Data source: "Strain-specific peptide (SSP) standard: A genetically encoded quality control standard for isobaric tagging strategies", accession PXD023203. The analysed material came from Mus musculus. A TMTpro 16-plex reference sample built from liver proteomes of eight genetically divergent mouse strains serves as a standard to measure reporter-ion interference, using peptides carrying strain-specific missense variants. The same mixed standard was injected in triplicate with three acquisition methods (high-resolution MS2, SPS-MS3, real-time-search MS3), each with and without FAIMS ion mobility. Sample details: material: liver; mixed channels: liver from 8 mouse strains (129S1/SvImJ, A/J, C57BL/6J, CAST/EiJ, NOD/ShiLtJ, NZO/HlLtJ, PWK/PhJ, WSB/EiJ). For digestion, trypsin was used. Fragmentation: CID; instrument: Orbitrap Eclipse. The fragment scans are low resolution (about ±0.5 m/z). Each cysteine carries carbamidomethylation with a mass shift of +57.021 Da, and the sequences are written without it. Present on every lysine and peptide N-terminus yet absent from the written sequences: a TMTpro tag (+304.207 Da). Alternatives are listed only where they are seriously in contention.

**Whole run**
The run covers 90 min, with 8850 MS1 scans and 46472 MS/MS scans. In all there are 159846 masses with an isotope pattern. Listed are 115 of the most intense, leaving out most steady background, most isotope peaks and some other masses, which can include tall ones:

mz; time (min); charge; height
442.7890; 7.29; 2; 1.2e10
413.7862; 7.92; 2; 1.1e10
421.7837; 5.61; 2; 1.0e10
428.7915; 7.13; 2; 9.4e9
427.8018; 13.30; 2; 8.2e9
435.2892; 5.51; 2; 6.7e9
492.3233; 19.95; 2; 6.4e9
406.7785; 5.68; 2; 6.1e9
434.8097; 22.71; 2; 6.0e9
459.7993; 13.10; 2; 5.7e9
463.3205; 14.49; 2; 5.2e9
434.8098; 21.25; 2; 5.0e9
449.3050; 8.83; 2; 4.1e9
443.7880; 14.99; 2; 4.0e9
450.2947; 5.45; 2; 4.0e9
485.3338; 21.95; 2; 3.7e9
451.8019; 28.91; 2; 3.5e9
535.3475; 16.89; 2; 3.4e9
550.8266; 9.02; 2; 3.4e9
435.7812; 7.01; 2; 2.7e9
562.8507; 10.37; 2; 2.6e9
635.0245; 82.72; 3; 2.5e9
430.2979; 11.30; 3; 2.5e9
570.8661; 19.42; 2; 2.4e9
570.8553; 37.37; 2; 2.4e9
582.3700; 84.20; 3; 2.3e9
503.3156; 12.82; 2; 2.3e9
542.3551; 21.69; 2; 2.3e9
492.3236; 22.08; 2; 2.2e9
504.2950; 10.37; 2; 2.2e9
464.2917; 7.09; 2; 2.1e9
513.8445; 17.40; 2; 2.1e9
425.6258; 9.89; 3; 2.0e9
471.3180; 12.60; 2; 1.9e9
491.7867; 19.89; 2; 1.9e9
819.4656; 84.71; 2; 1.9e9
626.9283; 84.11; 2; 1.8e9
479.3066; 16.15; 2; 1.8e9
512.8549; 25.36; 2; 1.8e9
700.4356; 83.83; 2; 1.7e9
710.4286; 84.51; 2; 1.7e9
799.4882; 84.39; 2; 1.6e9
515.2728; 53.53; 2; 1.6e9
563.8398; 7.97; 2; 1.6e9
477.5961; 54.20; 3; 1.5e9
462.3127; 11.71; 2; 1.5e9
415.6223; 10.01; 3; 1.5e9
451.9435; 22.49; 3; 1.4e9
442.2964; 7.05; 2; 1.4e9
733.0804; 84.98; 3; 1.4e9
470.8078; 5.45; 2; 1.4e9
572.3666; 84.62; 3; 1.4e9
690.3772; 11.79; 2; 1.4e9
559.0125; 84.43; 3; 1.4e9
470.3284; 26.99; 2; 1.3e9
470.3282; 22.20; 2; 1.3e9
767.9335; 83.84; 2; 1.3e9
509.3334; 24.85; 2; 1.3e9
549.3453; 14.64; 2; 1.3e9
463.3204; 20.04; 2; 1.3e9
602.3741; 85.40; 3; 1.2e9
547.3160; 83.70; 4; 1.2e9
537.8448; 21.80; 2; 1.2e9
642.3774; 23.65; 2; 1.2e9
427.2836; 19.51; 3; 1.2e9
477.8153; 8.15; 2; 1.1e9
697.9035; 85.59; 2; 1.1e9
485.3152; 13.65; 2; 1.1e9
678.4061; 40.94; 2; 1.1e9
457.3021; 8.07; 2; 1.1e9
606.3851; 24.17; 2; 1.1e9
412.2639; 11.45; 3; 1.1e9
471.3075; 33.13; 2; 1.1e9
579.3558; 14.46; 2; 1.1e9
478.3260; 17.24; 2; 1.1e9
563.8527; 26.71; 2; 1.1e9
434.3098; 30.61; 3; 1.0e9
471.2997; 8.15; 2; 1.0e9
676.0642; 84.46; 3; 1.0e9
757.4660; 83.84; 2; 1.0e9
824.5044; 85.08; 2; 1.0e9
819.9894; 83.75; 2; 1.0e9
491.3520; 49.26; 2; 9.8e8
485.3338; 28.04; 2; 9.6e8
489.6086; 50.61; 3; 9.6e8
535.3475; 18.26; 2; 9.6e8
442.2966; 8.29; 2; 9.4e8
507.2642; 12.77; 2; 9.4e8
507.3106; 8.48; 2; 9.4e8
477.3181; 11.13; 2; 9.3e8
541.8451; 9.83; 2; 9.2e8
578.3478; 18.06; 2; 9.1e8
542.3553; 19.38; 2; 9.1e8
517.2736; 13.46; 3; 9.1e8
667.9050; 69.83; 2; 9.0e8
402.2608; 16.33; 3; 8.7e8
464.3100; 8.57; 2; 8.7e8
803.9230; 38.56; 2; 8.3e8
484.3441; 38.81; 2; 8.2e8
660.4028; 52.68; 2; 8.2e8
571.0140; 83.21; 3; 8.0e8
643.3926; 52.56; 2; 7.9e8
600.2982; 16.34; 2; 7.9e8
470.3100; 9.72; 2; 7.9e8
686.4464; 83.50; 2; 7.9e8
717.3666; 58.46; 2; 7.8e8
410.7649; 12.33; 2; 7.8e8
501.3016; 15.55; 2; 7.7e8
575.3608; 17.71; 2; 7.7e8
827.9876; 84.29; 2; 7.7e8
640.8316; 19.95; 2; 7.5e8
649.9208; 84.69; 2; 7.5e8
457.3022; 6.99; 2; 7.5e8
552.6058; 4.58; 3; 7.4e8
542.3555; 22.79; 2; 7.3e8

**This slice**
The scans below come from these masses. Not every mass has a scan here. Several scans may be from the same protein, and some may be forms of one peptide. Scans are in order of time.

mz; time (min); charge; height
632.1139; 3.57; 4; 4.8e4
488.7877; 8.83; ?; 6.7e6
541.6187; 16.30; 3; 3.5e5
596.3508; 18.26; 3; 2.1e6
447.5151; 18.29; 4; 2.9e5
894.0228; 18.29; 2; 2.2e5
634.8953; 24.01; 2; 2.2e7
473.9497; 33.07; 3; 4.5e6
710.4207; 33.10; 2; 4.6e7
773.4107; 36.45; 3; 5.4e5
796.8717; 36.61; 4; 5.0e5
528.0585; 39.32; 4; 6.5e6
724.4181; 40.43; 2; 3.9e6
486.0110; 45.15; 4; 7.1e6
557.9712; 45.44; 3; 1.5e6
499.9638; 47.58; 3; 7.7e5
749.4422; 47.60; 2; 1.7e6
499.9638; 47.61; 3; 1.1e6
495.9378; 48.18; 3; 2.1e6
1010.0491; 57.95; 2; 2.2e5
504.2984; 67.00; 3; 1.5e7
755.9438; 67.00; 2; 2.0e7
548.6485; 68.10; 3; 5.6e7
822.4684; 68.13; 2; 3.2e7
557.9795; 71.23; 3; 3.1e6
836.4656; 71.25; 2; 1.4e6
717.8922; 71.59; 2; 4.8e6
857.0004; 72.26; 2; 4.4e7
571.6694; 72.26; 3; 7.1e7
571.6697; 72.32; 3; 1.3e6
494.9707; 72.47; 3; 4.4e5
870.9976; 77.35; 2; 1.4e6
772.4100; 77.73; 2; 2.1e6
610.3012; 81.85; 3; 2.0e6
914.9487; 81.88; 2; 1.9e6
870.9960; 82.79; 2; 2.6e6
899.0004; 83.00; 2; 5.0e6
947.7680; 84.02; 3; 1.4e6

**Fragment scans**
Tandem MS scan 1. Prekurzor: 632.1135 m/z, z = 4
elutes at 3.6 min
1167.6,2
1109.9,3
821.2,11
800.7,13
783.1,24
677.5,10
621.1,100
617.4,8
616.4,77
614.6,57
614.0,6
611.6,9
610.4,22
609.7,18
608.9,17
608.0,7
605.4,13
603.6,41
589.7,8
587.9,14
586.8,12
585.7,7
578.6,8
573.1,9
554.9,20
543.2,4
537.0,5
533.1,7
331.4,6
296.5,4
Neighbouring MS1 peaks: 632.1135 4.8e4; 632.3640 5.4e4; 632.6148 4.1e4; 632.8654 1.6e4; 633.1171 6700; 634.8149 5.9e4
Marked peaks: no assignments
Match: none found

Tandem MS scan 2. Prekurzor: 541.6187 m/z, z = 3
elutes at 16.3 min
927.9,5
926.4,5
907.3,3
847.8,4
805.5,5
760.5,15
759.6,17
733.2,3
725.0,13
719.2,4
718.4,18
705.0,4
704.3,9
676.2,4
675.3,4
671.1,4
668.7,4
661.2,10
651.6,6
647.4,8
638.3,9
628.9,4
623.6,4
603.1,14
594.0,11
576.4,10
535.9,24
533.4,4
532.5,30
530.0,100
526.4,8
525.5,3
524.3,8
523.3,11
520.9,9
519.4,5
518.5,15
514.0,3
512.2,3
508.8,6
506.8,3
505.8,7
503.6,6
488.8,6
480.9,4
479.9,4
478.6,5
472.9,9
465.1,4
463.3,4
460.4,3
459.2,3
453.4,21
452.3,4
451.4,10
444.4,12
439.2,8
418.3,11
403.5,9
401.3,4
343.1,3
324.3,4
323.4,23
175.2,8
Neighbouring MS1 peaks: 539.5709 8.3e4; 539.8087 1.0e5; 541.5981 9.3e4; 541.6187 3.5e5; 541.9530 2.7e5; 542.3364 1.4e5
Marked peaks:
175.2,y(1)
661.2,y(6)
718.4,y(7)
805.5,y(8)
403.5,y(8)++
460.4,y(9)++
488.8,y(10)++
576.4,b(3)
647.4,b(4)
704.3,b(5)
453.4,b(7)++
675.3,b(12)++
725.0,b(13)++
451.4,y(9)-H2O++
444.4,b(7)-H2O++
472.9,b(8)-H2O++
530.0,b(9)-H2O++
418.3,y(4) or b(1)
603.1,y(13)++ or b(10)++
535.9,precursor-H2O+++
719.2,y(7) 13C
Match: ISAAGNSGNESGVR - confident, 99%

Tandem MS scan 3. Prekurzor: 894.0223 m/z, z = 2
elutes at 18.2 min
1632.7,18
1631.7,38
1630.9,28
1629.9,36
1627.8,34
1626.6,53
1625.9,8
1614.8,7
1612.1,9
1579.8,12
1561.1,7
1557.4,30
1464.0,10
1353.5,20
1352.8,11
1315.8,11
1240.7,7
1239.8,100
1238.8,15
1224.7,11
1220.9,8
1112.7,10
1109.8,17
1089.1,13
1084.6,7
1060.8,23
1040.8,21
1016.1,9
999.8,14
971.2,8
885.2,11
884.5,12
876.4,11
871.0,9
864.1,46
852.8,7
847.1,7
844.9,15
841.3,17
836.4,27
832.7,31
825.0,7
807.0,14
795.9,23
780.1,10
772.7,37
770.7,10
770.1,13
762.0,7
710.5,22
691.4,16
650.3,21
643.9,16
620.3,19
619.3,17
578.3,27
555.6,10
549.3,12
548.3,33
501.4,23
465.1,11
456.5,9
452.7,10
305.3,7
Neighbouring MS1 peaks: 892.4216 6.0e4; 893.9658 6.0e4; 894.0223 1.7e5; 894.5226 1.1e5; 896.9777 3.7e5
Marked peaks:
548.3,y(2)
1109.8,y(4)
555.6,y(4)++
1238.8,y(5)
1239.8,b(5)
1220.9,y(5)-H2O
650.3,a(3)
620.3,b(5)++ or y(5)++
885.2,precursor-H2O++
1240.7,b(5) 13C
Match: EDEEKPK - probable, 95%

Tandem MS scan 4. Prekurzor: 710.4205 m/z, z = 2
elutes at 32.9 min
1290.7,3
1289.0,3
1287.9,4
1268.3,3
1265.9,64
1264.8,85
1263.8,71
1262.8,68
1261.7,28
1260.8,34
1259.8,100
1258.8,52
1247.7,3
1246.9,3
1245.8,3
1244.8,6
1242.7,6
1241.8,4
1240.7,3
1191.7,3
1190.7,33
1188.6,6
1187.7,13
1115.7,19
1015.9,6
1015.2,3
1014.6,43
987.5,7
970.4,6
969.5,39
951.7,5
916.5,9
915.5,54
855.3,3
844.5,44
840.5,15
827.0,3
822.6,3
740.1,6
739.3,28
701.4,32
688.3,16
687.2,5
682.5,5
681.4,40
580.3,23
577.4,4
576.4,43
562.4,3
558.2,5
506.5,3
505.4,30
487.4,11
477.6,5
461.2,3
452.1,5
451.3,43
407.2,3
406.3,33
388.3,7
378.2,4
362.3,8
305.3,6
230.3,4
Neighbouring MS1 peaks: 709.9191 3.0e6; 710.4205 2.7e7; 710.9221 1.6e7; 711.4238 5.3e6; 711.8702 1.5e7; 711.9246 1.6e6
Marked peaks:
451.3,y(1)
580.3,y(2)
681.4,y(3)
844.5,y(4)
915.5,y(5)
1014.6,y(6)
406.3,b(1)
505.4,b(2)
576.4,b(3)
739.3,b(4)
840.5,b(5)
969.5,b(6)
562.4,y(2)-H2O
487.4,b(2)-H2O
822.6,b(5)-H2O
378.2,a(1)
701.4,precursor-H2O++
407.2,b(1) 13C
506.5,b(2) 13C
577.4,b(3) 13C
682.5,y(3) 13C
740.1,b(4) 13C
916.5,y(5) 13C
970.4,b(6) 13C
Match: TVAYTEK - confident, 99%

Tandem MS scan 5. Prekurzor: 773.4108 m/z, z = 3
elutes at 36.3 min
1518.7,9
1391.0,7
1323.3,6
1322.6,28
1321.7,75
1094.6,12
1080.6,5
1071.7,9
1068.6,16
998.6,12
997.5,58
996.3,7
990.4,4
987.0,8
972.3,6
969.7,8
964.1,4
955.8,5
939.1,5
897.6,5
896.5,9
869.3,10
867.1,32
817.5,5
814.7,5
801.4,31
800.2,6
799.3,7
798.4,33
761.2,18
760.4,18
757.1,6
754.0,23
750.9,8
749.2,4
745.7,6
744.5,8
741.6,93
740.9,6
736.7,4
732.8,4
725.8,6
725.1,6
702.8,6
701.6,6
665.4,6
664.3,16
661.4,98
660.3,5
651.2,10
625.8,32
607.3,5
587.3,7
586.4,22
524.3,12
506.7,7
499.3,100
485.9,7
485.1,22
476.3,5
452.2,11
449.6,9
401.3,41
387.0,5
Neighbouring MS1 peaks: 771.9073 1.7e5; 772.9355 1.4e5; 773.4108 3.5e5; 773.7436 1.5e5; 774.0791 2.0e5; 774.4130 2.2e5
Marked peaks:
499.3,y(5)
586.4,y(6)
798.4,y(8)
869.3,y(9)
997.5,y(10)
1068.6,y(11)
607.3,b(4)
664.3,b(5)
801.4,b(6)
401.3,b(6)++
449.6,b(7)++
1094.6,b(9)
625.8,b(11)++
867.1,b(16)++
661.4,y(14)++ or b(12)++
1321.7,y(14) or b(12)
587.3,y(6) 13C
665.4,b(5) 13C
799.3,y(8) 13C
998.6,y(10) 13C
Match: GSGTGHPVPGVAQAPDSPAGVR - confident, 99%

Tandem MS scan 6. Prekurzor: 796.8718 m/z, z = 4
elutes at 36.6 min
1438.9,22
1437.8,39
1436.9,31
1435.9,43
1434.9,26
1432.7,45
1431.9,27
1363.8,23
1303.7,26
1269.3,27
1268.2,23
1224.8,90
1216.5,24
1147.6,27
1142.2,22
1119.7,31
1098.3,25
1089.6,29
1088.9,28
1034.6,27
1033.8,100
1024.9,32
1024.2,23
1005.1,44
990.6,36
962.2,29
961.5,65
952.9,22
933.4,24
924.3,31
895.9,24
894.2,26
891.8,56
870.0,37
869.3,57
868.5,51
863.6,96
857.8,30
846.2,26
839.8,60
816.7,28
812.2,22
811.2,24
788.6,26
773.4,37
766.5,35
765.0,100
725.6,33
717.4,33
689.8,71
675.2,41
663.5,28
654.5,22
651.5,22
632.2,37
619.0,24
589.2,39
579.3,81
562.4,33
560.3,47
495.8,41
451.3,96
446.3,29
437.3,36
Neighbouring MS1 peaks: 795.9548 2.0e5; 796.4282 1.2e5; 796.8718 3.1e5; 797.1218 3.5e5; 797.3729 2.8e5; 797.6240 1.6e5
Marked peaks:
451.3,y(1)
579.3,y(2)
811.2,y(12)++
868.5,y(13)++
961.5,y(15)++
1005.1,y(16)++
1033.8,y(17)++
1098.3,y(18)++
1147.6,y(19)++
562.4,b(2)
675.2,b(3)
446.3,b(5)++
1119.7,b(7)
1224.8,b(20)++
1268.2,b(21)++
990.6,b(6) or b(16)++
Match: EQLSEVEGSGEDDQGDDHSESAQK - confident, 99%

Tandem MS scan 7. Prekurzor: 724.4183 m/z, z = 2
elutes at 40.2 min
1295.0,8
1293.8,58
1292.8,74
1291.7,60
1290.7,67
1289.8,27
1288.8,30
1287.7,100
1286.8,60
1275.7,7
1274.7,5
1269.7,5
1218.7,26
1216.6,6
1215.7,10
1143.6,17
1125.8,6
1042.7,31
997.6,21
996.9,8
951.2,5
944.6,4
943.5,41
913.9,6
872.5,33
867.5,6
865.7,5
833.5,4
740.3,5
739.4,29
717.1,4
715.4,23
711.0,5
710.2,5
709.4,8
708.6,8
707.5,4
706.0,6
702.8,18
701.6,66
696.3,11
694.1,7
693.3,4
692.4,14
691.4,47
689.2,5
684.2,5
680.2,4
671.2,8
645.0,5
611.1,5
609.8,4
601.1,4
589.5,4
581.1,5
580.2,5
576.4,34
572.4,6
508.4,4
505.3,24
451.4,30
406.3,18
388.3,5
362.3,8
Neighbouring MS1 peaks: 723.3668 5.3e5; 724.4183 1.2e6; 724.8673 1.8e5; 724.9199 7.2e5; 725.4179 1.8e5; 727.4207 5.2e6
Against scan 4, the neutral mass is about 28.00 Da heavier. The peaks in common include that scan's b(1), b(2), b(3), b(4) and y(1). Shifted by that mass: scan 4's b(6) to 997.6, y(3) to 709.4, y(4) to 872.5, y(5) to 943.5, y(6) to 1042.7.
Marked peaks:
451.4,y(1)
709.4,y(3)
872.5,y(4)
943.5,y(5)
1042.7,y(6)
406.3,b(1)
505.3,b(2)
576.4,b(3)
739.4,b(4)
997.6,b(6)
691.4,y(3)-H2O
715.4,precursor-H2O++
710.2,y(3) 13C
740.3,b(4) 13C
944.6,y(5) 13C
Match: TVAYT[+27.9949]EK - probable, 90%

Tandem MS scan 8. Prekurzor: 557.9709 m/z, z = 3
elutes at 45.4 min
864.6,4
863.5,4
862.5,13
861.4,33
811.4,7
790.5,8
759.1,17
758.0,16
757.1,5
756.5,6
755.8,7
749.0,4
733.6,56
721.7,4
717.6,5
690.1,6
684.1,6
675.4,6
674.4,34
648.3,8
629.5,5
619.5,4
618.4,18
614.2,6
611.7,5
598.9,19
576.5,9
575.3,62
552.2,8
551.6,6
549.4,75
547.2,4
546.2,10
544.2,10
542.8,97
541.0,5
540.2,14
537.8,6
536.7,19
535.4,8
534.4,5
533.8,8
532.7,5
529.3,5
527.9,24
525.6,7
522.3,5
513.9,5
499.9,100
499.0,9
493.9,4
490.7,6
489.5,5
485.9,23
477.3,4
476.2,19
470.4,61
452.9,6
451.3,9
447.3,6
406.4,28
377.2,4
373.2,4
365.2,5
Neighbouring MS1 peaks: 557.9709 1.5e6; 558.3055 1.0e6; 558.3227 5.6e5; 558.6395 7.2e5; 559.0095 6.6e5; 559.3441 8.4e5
Marked peaks:
377.2,y(3)
476.2,y(4)
575.3,y(5)
674.4,y(6)
811.4,y(7)
406.4,y(7)++
470.4,y(9)++
527.9,y(10)++
618.4,b(3)
790.5,b(5)
861.4,b(6)
499.9,b(7)++
549.4,b(8)++
598.9,b(9)++
648.3,b(10)++
552.2,precursor-H2O+++
477.3,y(4) 13C
576.5,y(5) 13C
619.5,b(3) 13C
675.4,y(6) 13C
862.5,b(6) 13C
Match: LAEDGAHVVVSS[+27.9949]R - possible, 45% / LAEDGAHVVVS[+27.9949]SR - possible, 45%

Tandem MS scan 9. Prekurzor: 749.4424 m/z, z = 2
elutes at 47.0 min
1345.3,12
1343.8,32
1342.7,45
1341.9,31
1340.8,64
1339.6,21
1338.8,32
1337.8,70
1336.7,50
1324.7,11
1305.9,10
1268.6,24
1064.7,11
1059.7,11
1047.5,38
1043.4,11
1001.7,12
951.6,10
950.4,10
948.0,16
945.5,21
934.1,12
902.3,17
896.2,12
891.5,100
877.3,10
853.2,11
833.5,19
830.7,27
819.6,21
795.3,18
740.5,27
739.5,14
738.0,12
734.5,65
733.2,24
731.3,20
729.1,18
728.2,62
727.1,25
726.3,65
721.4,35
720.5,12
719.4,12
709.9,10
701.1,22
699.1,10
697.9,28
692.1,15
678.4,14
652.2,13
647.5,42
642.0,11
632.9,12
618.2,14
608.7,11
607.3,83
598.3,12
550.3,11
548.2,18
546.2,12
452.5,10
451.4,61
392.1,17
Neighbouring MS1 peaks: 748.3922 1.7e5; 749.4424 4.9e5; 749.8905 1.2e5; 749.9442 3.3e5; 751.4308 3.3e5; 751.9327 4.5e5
Marked peaks:
451.4,y(1)
550.3,y(2)
607.3,y(3)
392.1,b(1)
548.2,b(3)
647.5,b(4)
891.5,b(6)
1047.5,b(8)
740.5,precursor-H2O++
452.5,y(1) 13C
Match: SGVVT[+27.9949]DGVK - probable, 85% / anything else - unlikely, 15%

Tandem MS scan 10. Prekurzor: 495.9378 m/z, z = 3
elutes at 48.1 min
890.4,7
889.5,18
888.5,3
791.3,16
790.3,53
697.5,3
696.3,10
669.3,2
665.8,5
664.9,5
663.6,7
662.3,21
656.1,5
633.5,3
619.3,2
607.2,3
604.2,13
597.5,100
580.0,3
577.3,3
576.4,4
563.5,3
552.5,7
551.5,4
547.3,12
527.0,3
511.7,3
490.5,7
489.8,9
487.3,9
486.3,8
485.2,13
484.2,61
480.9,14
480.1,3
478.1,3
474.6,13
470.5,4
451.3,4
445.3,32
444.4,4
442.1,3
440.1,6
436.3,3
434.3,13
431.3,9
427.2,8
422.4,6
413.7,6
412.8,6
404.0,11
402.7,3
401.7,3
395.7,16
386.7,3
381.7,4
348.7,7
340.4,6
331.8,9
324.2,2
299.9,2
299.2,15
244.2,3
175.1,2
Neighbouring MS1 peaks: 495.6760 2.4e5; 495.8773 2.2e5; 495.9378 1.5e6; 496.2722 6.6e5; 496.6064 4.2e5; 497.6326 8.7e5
Marked peaks:
175.1,y(1)
427.2,y(3)
484.2,y(4)
299.2,y(5)++
696.3,y(6)
348.7,y(6)++
412.8,y(7)++
434.3,b(1)
547.3,b(2)
662.3,b(3)
331.8,b(3)++
790.3,b(4)
395.7,b(4)++
889.5,b(5)
445.3,b(5)++
485.2,y(4) 13C
697.5,y(6) 13C
791.3,b(4) 13C
890.4,b(5) 13C
Match: EIDQVIGS[+27.9949]HR - probable, 85% / anything else - unlikely, 15%

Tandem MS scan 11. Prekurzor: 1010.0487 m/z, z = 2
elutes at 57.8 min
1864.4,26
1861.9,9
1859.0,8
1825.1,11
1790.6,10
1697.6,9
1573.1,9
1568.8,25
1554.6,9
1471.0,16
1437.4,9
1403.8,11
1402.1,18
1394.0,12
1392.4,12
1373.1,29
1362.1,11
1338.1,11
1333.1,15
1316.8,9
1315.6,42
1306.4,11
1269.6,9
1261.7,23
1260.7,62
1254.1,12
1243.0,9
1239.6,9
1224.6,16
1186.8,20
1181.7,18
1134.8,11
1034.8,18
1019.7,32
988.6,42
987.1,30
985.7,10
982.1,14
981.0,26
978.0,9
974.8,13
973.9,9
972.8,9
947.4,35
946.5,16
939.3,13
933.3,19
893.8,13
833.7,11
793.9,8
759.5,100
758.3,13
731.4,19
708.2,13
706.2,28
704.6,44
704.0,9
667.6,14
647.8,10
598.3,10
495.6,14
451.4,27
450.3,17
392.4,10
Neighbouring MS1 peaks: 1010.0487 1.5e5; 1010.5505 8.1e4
Marked peaks:
451.4,y(1)
704.6,y(4)
833.7,y(5)
947.4,y(6)
1034.8,y(7)
1260.7,y(9)
1471.0,y(11)
759.5,b(4)
985.7,b(6)
1186.8,b(8)
1315.6,b(9)
1568.8,b(12)
392.4,a(1)
731.4,a(4)
1261.7,y(9) 13C
1316.8,b(9) 13C
Match: S[+27.9949]EPIPESNEGPVK - likely, 75% / anything else - unlikely, 25%

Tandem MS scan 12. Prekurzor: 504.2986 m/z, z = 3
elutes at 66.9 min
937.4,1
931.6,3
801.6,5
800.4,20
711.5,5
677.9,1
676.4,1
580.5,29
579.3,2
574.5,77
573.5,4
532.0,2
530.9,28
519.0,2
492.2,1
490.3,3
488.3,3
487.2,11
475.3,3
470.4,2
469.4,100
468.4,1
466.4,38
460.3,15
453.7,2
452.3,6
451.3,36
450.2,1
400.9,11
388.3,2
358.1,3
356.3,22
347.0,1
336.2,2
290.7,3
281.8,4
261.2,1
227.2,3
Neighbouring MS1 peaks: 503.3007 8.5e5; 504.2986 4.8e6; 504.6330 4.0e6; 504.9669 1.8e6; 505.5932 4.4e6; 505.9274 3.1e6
Marked peaks:
451.3,y(1)
580.5,y(2)
290.7,y(2)++
711.5,y(3)
356.3,y(3)++
469.4,y(5)++
475.3,b(2)
574.5,b(3)
800.4,b(5)
400.9,b(5)++
931.6,b(6)
466.4,b(6)++
530.9,b(7)++
460.3,y(5)-H2O++
452.3,y(1) 13C
801.6,b(5) 13C
Match: AVVPEMEK - confident, 99%

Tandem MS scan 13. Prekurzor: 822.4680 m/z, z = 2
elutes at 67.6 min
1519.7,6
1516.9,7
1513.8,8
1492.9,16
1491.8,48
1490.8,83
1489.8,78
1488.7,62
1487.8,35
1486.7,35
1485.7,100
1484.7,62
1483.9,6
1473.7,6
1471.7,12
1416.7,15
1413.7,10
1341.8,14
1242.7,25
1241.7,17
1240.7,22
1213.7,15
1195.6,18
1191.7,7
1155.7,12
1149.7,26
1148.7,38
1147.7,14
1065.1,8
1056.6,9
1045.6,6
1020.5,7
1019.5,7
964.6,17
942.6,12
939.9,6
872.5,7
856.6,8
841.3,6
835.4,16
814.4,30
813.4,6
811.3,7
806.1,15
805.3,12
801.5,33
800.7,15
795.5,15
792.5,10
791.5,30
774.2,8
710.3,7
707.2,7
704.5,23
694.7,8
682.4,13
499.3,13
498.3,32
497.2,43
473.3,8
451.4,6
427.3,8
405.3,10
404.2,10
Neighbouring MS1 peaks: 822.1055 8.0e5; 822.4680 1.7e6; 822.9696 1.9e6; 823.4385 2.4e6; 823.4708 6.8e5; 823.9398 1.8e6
Marked peaks:
497.2,y(4)
1240.7,y(11)
404.2,b(1)
1147.7,b(8)
1341.8,b(10)
473.3,b(2)-H2O
813.4,precursor-H2O++
814.4,precursor-NH3++
1241.7,y(11) 13C
Match: VSVISVEEPPQR - probable, 90%

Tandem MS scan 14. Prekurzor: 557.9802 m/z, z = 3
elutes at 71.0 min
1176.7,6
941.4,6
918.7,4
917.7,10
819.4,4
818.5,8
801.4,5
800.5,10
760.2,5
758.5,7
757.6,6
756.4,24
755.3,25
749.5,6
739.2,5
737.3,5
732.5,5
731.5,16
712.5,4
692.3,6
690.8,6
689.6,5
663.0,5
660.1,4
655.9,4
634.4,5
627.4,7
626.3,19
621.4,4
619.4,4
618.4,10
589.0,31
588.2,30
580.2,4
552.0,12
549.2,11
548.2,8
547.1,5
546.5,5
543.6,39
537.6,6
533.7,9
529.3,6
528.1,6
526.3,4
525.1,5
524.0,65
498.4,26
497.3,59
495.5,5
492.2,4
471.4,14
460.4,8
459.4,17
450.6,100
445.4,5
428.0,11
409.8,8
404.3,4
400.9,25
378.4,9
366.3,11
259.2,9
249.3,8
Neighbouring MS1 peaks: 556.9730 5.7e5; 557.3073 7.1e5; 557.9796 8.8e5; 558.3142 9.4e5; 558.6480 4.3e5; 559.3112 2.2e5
Marked peaks:
497.3,y(4)
249.3,y(4)++
626.3,y(5)
755.3,y(6)
378.4,y(6)++
428.0,y(7)++
941.4,y(8)
471.4,y(8)++
404.3,b(1)
618.4,b(3)
731.5,b(4)
366.3,b(4)++
818.5,b(5)
409.8,b(5)++
917.7,b(6)
459.4,b(6)++
524.0,b(7)++
588.2,b(8)++
749.5,b(11)++
800.5,b(5)-H2O
450.6,b(6)-H2O++
552.0,precursor-H2O+++
498.4,y(4) 13C
619.4,b(3) 13C
627.4,y(5) 13C
732.5,b(4) 13C
801.4,b(5)-H2O 13C
819.4,b(5) 13C
918.7,b(6) 13C
Match: VS[+27.9949]VISVEEPPQR - probable, 85% / anything else - unlikely, 15%

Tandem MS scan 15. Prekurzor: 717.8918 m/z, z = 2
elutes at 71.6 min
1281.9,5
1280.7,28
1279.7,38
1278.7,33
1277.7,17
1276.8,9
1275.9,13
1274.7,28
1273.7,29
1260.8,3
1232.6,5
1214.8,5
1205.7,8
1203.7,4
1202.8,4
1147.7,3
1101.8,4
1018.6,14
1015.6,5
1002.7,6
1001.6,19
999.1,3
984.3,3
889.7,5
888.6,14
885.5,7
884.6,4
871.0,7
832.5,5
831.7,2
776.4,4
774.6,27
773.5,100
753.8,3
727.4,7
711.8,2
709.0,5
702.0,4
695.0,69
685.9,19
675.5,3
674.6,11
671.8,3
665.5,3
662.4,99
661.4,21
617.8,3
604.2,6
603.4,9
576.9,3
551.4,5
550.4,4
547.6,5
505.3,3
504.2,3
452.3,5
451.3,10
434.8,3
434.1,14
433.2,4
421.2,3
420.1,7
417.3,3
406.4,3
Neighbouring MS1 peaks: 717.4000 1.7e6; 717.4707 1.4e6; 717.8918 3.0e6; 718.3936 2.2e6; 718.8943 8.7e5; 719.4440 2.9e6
Marked peaks:
417.3,y(3)
773.5,y(7)
888.6,y(8)
1001.6,y(9)
662.4,b(3)
776.4,b(5)
1018.6,b(7)
1147.7,b(8)
1260.8,b(9)
406.4,a(1)
709.0,precursor-H2O++
774.6,y(7) 13C
1002.7,y(9) 13C
Match: EIDGGLET[+27.9949]LR - likely, 80% / anything else - unlikely, 20%

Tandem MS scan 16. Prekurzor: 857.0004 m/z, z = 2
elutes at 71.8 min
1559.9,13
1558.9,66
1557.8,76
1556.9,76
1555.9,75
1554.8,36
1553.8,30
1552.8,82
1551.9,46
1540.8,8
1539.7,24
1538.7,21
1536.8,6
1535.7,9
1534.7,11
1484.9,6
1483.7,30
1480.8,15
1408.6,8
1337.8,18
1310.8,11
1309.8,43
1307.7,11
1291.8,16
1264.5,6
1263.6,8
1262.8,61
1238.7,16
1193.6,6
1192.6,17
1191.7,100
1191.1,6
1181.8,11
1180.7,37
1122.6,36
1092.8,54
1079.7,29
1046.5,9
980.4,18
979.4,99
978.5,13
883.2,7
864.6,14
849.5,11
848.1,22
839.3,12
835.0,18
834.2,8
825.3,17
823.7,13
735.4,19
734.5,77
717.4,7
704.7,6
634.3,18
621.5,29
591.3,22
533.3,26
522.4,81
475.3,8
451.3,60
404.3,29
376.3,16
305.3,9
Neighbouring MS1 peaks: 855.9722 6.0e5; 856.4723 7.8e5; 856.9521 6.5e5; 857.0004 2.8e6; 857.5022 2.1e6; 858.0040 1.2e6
Marked peaks:
451.3,y(1)
522.4,y(2)
621.5,y(3)
734.5,y(4)
849.5,y(5)
978.5,y(6)
1079.7,y(7)
1180.7,y(8)
591.3,y(8)++
1309.8,y(9)
404.3,b(1)
533.3,b(2)
634.3,b(3)
864.6,b(5)
979.4,b(6)
1092.8,b(7)
1191.7,b(8)
1262.8,b(9)
1291.8,y(9)-H2O
376.3,a(1)
848.1,precursor-H2O++
980.4,b(6) 13C
1181.8,y(8) 13C
1192.6,b(8) 13C
1310.8,y(9) 13C
Match: VETTEDLVAK - confident, 99%

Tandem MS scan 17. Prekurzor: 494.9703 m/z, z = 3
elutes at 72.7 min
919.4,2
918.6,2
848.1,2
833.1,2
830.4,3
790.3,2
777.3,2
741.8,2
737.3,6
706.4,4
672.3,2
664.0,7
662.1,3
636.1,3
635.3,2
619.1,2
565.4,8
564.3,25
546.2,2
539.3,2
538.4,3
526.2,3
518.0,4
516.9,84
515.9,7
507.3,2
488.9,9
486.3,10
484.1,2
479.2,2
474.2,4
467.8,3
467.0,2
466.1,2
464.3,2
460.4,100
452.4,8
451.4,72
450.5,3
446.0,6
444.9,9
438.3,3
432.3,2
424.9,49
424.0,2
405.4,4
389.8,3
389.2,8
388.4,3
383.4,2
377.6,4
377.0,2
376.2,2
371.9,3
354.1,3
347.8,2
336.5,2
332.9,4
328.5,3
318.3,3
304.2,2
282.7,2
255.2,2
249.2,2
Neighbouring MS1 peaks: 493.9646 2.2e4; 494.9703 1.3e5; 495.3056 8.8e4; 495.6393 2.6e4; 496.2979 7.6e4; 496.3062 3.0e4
Marked peaks:
451.4,y(1)
564.3,y(2)
635.3,y(3)
706.4,y(4)
777.3,b(4)
389.2,b(4)++
424.9,b(5)++
460.4,b(6)++
516.9,b(7)++
488.9,precursor-H2O+++
452.4,y(1) 13C
Match: QCALAALK - probable, 90%

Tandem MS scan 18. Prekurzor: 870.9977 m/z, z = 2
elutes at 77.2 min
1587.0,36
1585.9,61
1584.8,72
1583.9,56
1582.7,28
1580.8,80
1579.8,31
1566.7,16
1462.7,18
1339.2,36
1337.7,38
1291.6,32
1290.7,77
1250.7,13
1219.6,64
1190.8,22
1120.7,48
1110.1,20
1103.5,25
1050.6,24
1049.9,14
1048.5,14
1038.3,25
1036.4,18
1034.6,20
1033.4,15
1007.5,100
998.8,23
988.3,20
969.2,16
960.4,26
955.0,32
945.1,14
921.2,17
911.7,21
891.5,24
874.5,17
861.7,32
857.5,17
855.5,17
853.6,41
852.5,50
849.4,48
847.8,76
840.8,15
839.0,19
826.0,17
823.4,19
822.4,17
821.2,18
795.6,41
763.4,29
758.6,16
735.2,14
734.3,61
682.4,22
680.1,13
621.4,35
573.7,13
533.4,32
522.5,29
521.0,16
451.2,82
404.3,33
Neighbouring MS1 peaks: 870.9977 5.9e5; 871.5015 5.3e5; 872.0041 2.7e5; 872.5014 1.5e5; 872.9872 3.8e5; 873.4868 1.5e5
Marked peaks:
451.2,y(1)
522.5,y(2)
621.4,y(3)
734.3,y(4)
849.4,y(5)
1337.7,y(9)
404.3,b(1)
533.4,b(2)
763.4,b(4)
1007.5,b(6)
1120.7,b(7)
1219.6,b(8)
1290.7,b(9)
874.5,b(5)-H2O
861.7,precursor-H2O++
735.2,y(4) 13C
1291.6,b(9) 13C
Match: VET[+27.9949]TEDLVAK - possible, 45% / VETT[+27.9949]EDLVAK - possible, 45%

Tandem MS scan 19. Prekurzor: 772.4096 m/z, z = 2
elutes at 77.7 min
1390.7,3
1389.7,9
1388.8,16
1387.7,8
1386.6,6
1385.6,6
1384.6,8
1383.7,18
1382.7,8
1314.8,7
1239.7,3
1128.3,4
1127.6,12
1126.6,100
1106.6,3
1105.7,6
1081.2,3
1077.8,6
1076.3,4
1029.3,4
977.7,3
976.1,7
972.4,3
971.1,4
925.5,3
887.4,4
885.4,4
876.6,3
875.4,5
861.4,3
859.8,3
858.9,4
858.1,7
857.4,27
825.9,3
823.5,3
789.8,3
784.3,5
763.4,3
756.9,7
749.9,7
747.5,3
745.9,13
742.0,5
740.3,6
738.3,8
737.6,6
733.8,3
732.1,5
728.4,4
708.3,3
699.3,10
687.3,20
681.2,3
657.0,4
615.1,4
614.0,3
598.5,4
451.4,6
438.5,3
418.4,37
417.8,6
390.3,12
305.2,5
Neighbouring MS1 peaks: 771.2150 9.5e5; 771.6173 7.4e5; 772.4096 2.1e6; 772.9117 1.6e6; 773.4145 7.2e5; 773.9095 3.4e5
Marked peaks:
857.4,y(7)
972.4,y(8)
1126.6,y(10)
418.4,b(1)
687.3,b(4)
861.4,b(6)
1105.7,b(8)
390.3,a(1)
1106.6,b(8) 13C
1127.6,y(10) 13C
Match: LPGDSSLMTYR - confident, 98%

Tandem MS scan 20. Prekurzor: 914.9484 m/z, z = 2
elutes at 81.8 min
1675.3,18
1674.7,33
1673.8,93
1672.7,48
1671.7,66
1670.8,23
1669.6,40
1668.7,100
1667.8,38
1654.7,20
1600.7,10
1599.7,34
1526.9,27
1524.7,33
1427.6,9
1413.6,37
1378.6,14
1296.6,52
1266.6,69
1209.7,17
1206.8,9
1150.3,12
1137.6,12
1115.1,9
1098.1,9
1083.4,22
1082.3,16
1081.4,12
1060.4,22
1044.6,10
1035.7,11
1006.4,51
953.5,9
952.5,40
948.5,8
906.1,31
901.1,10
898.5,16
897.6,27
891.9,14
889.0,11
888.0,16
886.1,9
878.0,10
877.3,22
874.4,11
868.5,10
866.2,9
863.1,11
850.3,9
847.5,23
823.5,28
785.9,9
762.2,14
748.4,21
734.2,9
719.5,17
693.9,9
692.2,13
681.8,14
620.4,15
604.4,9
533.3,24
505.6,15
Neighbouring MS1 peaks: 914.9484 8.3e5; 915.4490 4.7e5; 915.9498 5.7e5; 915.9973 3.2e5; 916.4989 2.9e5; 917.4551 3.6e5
Marked peaks:
823.5,y(6)
952.5,y(7)
1081.4,y(8)
1209.7,y(9)
1296.6,y(10)
1427.6,y(11)
533.3,b(2)
620.4,b(3)
748.4,b(4)
877.3,b(5)
1006.4,b(6)
1137.6,b(7)
1266.6,b(8)
1413.6,b(9)
1654.7,b(11)
906.1,precursor-H2O++
953.5,y(7) 13C
Match: PMSQEEMEFIQR - confident, 99%

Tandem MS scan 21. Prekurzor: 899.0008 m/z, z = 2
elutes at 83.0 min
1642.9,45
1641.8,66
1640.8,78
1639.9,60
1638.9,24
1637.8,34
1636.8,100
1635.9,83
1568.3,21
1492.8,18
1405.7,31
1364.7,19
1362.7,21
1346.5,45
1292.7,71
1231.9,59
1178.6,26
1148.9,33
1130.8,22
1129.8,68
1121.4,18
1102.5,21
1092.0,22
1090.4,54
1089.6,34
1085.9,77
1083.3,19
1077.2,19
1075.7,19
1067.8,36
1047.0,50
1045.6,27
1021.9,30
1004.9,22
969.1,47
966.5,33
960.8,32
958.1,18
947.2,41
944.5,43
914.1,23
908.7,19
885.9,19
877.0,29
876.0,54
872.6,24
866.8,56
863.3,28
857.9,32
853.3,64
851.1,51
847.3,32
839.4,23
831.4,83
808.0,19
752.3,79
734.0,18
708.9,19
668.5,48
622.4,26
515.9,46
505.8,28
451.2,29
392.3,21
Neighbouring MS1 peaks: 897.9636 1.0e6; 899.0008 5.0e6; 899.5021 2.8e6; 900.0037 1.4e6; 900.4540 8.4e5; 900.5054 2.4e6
Marked peaks:
451.2,y(1)
752.3,y(4)
853.3,y(5)
966.5,y(6)
1129.8,y(7)
1292.7,y(8)
1405.7,y(9)
392.3,b(1)
668.5,b(3)
831.4,b(4)
944.5,b(5)
1045.6,b(6)
1102.5,b(7)
1346.5,b(9)
1130.8,y(7) 13C
Match: SIYYITGES[+27.9949]K - probable, 90%

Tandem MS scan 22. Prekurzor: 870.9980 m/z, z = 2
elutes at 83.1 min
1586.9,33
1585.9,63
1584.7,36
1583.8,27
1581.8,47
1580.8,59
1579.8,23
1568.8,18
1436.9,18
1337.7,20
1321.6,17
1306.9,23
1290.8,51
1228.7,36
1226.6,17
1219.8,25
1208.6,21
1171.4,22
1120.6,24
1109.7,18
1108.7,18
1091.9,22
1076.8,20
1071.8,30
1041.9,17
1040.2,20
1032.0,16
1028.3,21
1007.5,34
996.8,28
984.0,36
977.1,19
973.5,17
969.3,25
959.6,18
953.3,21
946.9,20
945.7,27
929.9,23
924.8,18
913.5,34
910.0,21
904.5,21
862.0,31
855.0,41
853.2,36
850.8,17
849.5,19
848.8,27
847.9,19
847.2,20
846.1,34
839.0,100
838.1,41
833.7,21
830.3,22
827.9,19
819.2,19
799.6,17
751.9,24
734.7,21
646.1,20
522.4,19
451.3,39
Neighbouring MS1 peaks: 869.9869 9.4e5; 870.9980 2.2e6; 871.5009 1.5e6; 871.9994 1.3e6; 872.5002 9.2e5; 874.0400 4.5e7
Marked peaks:
451.3,y(1)
522.4,y(2)
734.7,y(4)
849.5,y(5)
1208.6,y(8)
1337.7,y(9)
1007.5,b(6)
1120.6,b(7)
1219.8,b(8)
1290.8,b(9)
862.0,precursor-H2O++
Match: VETT[+27.9949]EDLVAK - unlikely, 20% / VET[+27.9949]TEDLVAK - unlikely, 20% / anything else - possible, 60%

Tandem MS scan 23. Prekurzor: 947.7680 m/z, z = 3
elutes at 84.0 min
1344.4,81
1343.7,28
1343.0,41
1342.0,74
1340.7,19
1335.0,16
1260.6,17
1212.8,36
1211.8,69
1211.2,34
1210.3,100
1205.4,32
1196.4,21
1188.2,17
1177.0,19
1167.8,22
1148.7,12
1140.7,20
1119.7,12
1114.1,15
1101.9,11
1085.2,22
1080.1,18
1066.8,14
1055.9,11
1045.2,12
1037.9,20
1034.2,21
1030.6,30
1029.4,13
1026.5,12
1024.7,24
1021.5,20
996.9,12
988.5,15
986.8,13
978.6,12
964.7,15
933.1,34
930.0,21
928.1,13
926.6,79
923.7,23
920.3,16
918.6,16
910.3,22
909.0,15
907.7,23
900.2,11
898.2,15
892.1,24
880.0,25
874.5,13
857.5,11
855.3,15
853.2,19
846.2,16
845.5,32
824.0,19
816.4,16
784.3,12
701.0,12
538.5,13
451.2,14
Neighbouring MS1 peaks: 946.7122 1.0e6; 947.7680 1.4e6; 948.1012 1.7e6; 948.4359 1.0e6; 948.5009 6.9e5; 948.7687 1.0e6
Marked peaks: no assignments
Match: no confident match

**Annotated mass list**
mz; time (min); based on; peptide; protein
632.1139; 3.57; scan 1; no label; -
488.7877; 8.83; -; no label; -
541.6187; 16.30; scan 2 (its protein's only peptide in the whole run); ISAAGNSGNESGVR; Ifih1 (rests on one peptide)
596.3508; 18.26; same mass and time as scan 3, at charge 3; EDEEKPK; Hsp90ab1
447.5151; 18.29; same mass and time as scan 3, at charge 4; EDEEKPK; Hsp90ab1
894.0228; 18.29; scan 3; EDEEKPK; Hsp90ab1
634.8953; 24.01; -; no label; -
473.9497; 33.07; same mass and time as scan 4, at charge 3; TVAYTEK; Pdia3
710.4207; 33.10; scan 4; TVAYTEK; Pdia3
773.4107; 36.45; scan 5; GSGTGHPVPGVAQAPDSPAGVR; Sntb1
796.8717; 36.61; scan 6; EQLSEVEGSGEDDQGDDHSESAQK; Usp4
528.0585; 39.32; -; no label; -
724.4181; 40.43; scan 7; TVAYT[+27.9949]EK; Pdia3
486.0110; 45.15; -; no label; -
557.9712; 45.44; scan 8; LAEDGAHVVVSS[+27.9949]R (site uncertain); Dhrs4
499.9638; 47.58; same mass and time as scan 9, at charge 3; SGVVT[+27.9949]DGVK; Etfb
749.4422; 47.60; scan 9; SGVVT[+27.9949]DGVK; Etfb
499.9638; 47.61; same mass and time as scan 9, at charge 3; SGVVT[+27.9949]DGVK; Etfb
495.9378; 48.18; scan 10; EIDQVIGS[+27.9949]HR; Cyp2b10 (or a close relative)
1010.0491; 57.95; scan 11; S[+27.9949]EPIPESNEGPVK (uncertain); Pdia3, if the peptide is right
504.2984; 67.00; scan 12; AVVPEMEK; Dhrs4
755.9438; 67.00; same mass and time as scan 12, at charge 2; AVVPEMEK; Dhrs4
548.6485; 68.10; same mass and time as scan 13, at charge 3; VSVISVEEPPQR; Etfb
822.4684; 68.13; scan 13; VSVISVEEPPQR; Etfb
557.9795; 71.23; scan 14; VS[+27.9949]VISVEEPPQR; Etfb
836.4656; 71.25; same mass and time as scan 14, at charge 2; VS[+27.9949]VISVEEPPQR; Etfb
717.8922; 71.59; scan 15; EIDGGLET[+27.9949]LR (uncertain); Etfb, if the peptide is right
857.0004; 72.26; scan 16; VETTEDLVAK; Etfb
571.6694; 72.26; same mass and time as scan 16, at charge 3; VETTEDLVAK; Etfb
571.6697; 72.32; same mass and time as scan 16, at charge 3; VETTEDLVAK; Etfb
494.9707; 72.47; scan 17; QCALAALK; -
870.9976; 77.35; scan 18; VET[+27.9949]TEDLVAK (site uncertain); Etfb
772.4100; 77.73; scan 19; LPGDSSLMTYR; Dcaf11
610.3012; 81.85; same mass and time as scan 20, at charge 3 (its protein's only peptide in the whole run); PMSQEEMEFIQR; Kgd4 (rests on one peptide)
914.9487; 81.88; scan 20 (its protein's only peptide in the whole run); PMSQEEMEFIQR; Kgd4 (rests on one peptide)
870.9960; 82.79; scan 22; VETT[+27.9949]EDLVAK (only a guess); Etfb, if the peptide is right
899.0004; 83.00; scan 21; SIYYITGES[+27.9949]K; Hsp90ab1
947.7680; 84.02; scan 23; no label; -

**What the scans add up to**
- Scans 3 and 21: 2 peptides of Heat shock protein HSP 90-beta (Hsp90ab1, P11499). These scans cover residues 243-249 and 482-491 of its 724 residues.
- Scans 8 and 12: 2 peptides of Dehydrogenase/reductase SDR family member 4 (Dhrs4, Q99LB2). These scans cover residues 53-65 and 152-159 of its 279 residues.
- Scans 9, 13, 14, 16 and 18: 3 peptides of Electron transfer flavoprotein subunit beta (Etfb, Q9DCW4). These scans cover residues 27-35, 222-233 and 239-248 of its 255 residues. Scans 15 and 22 may belong here too.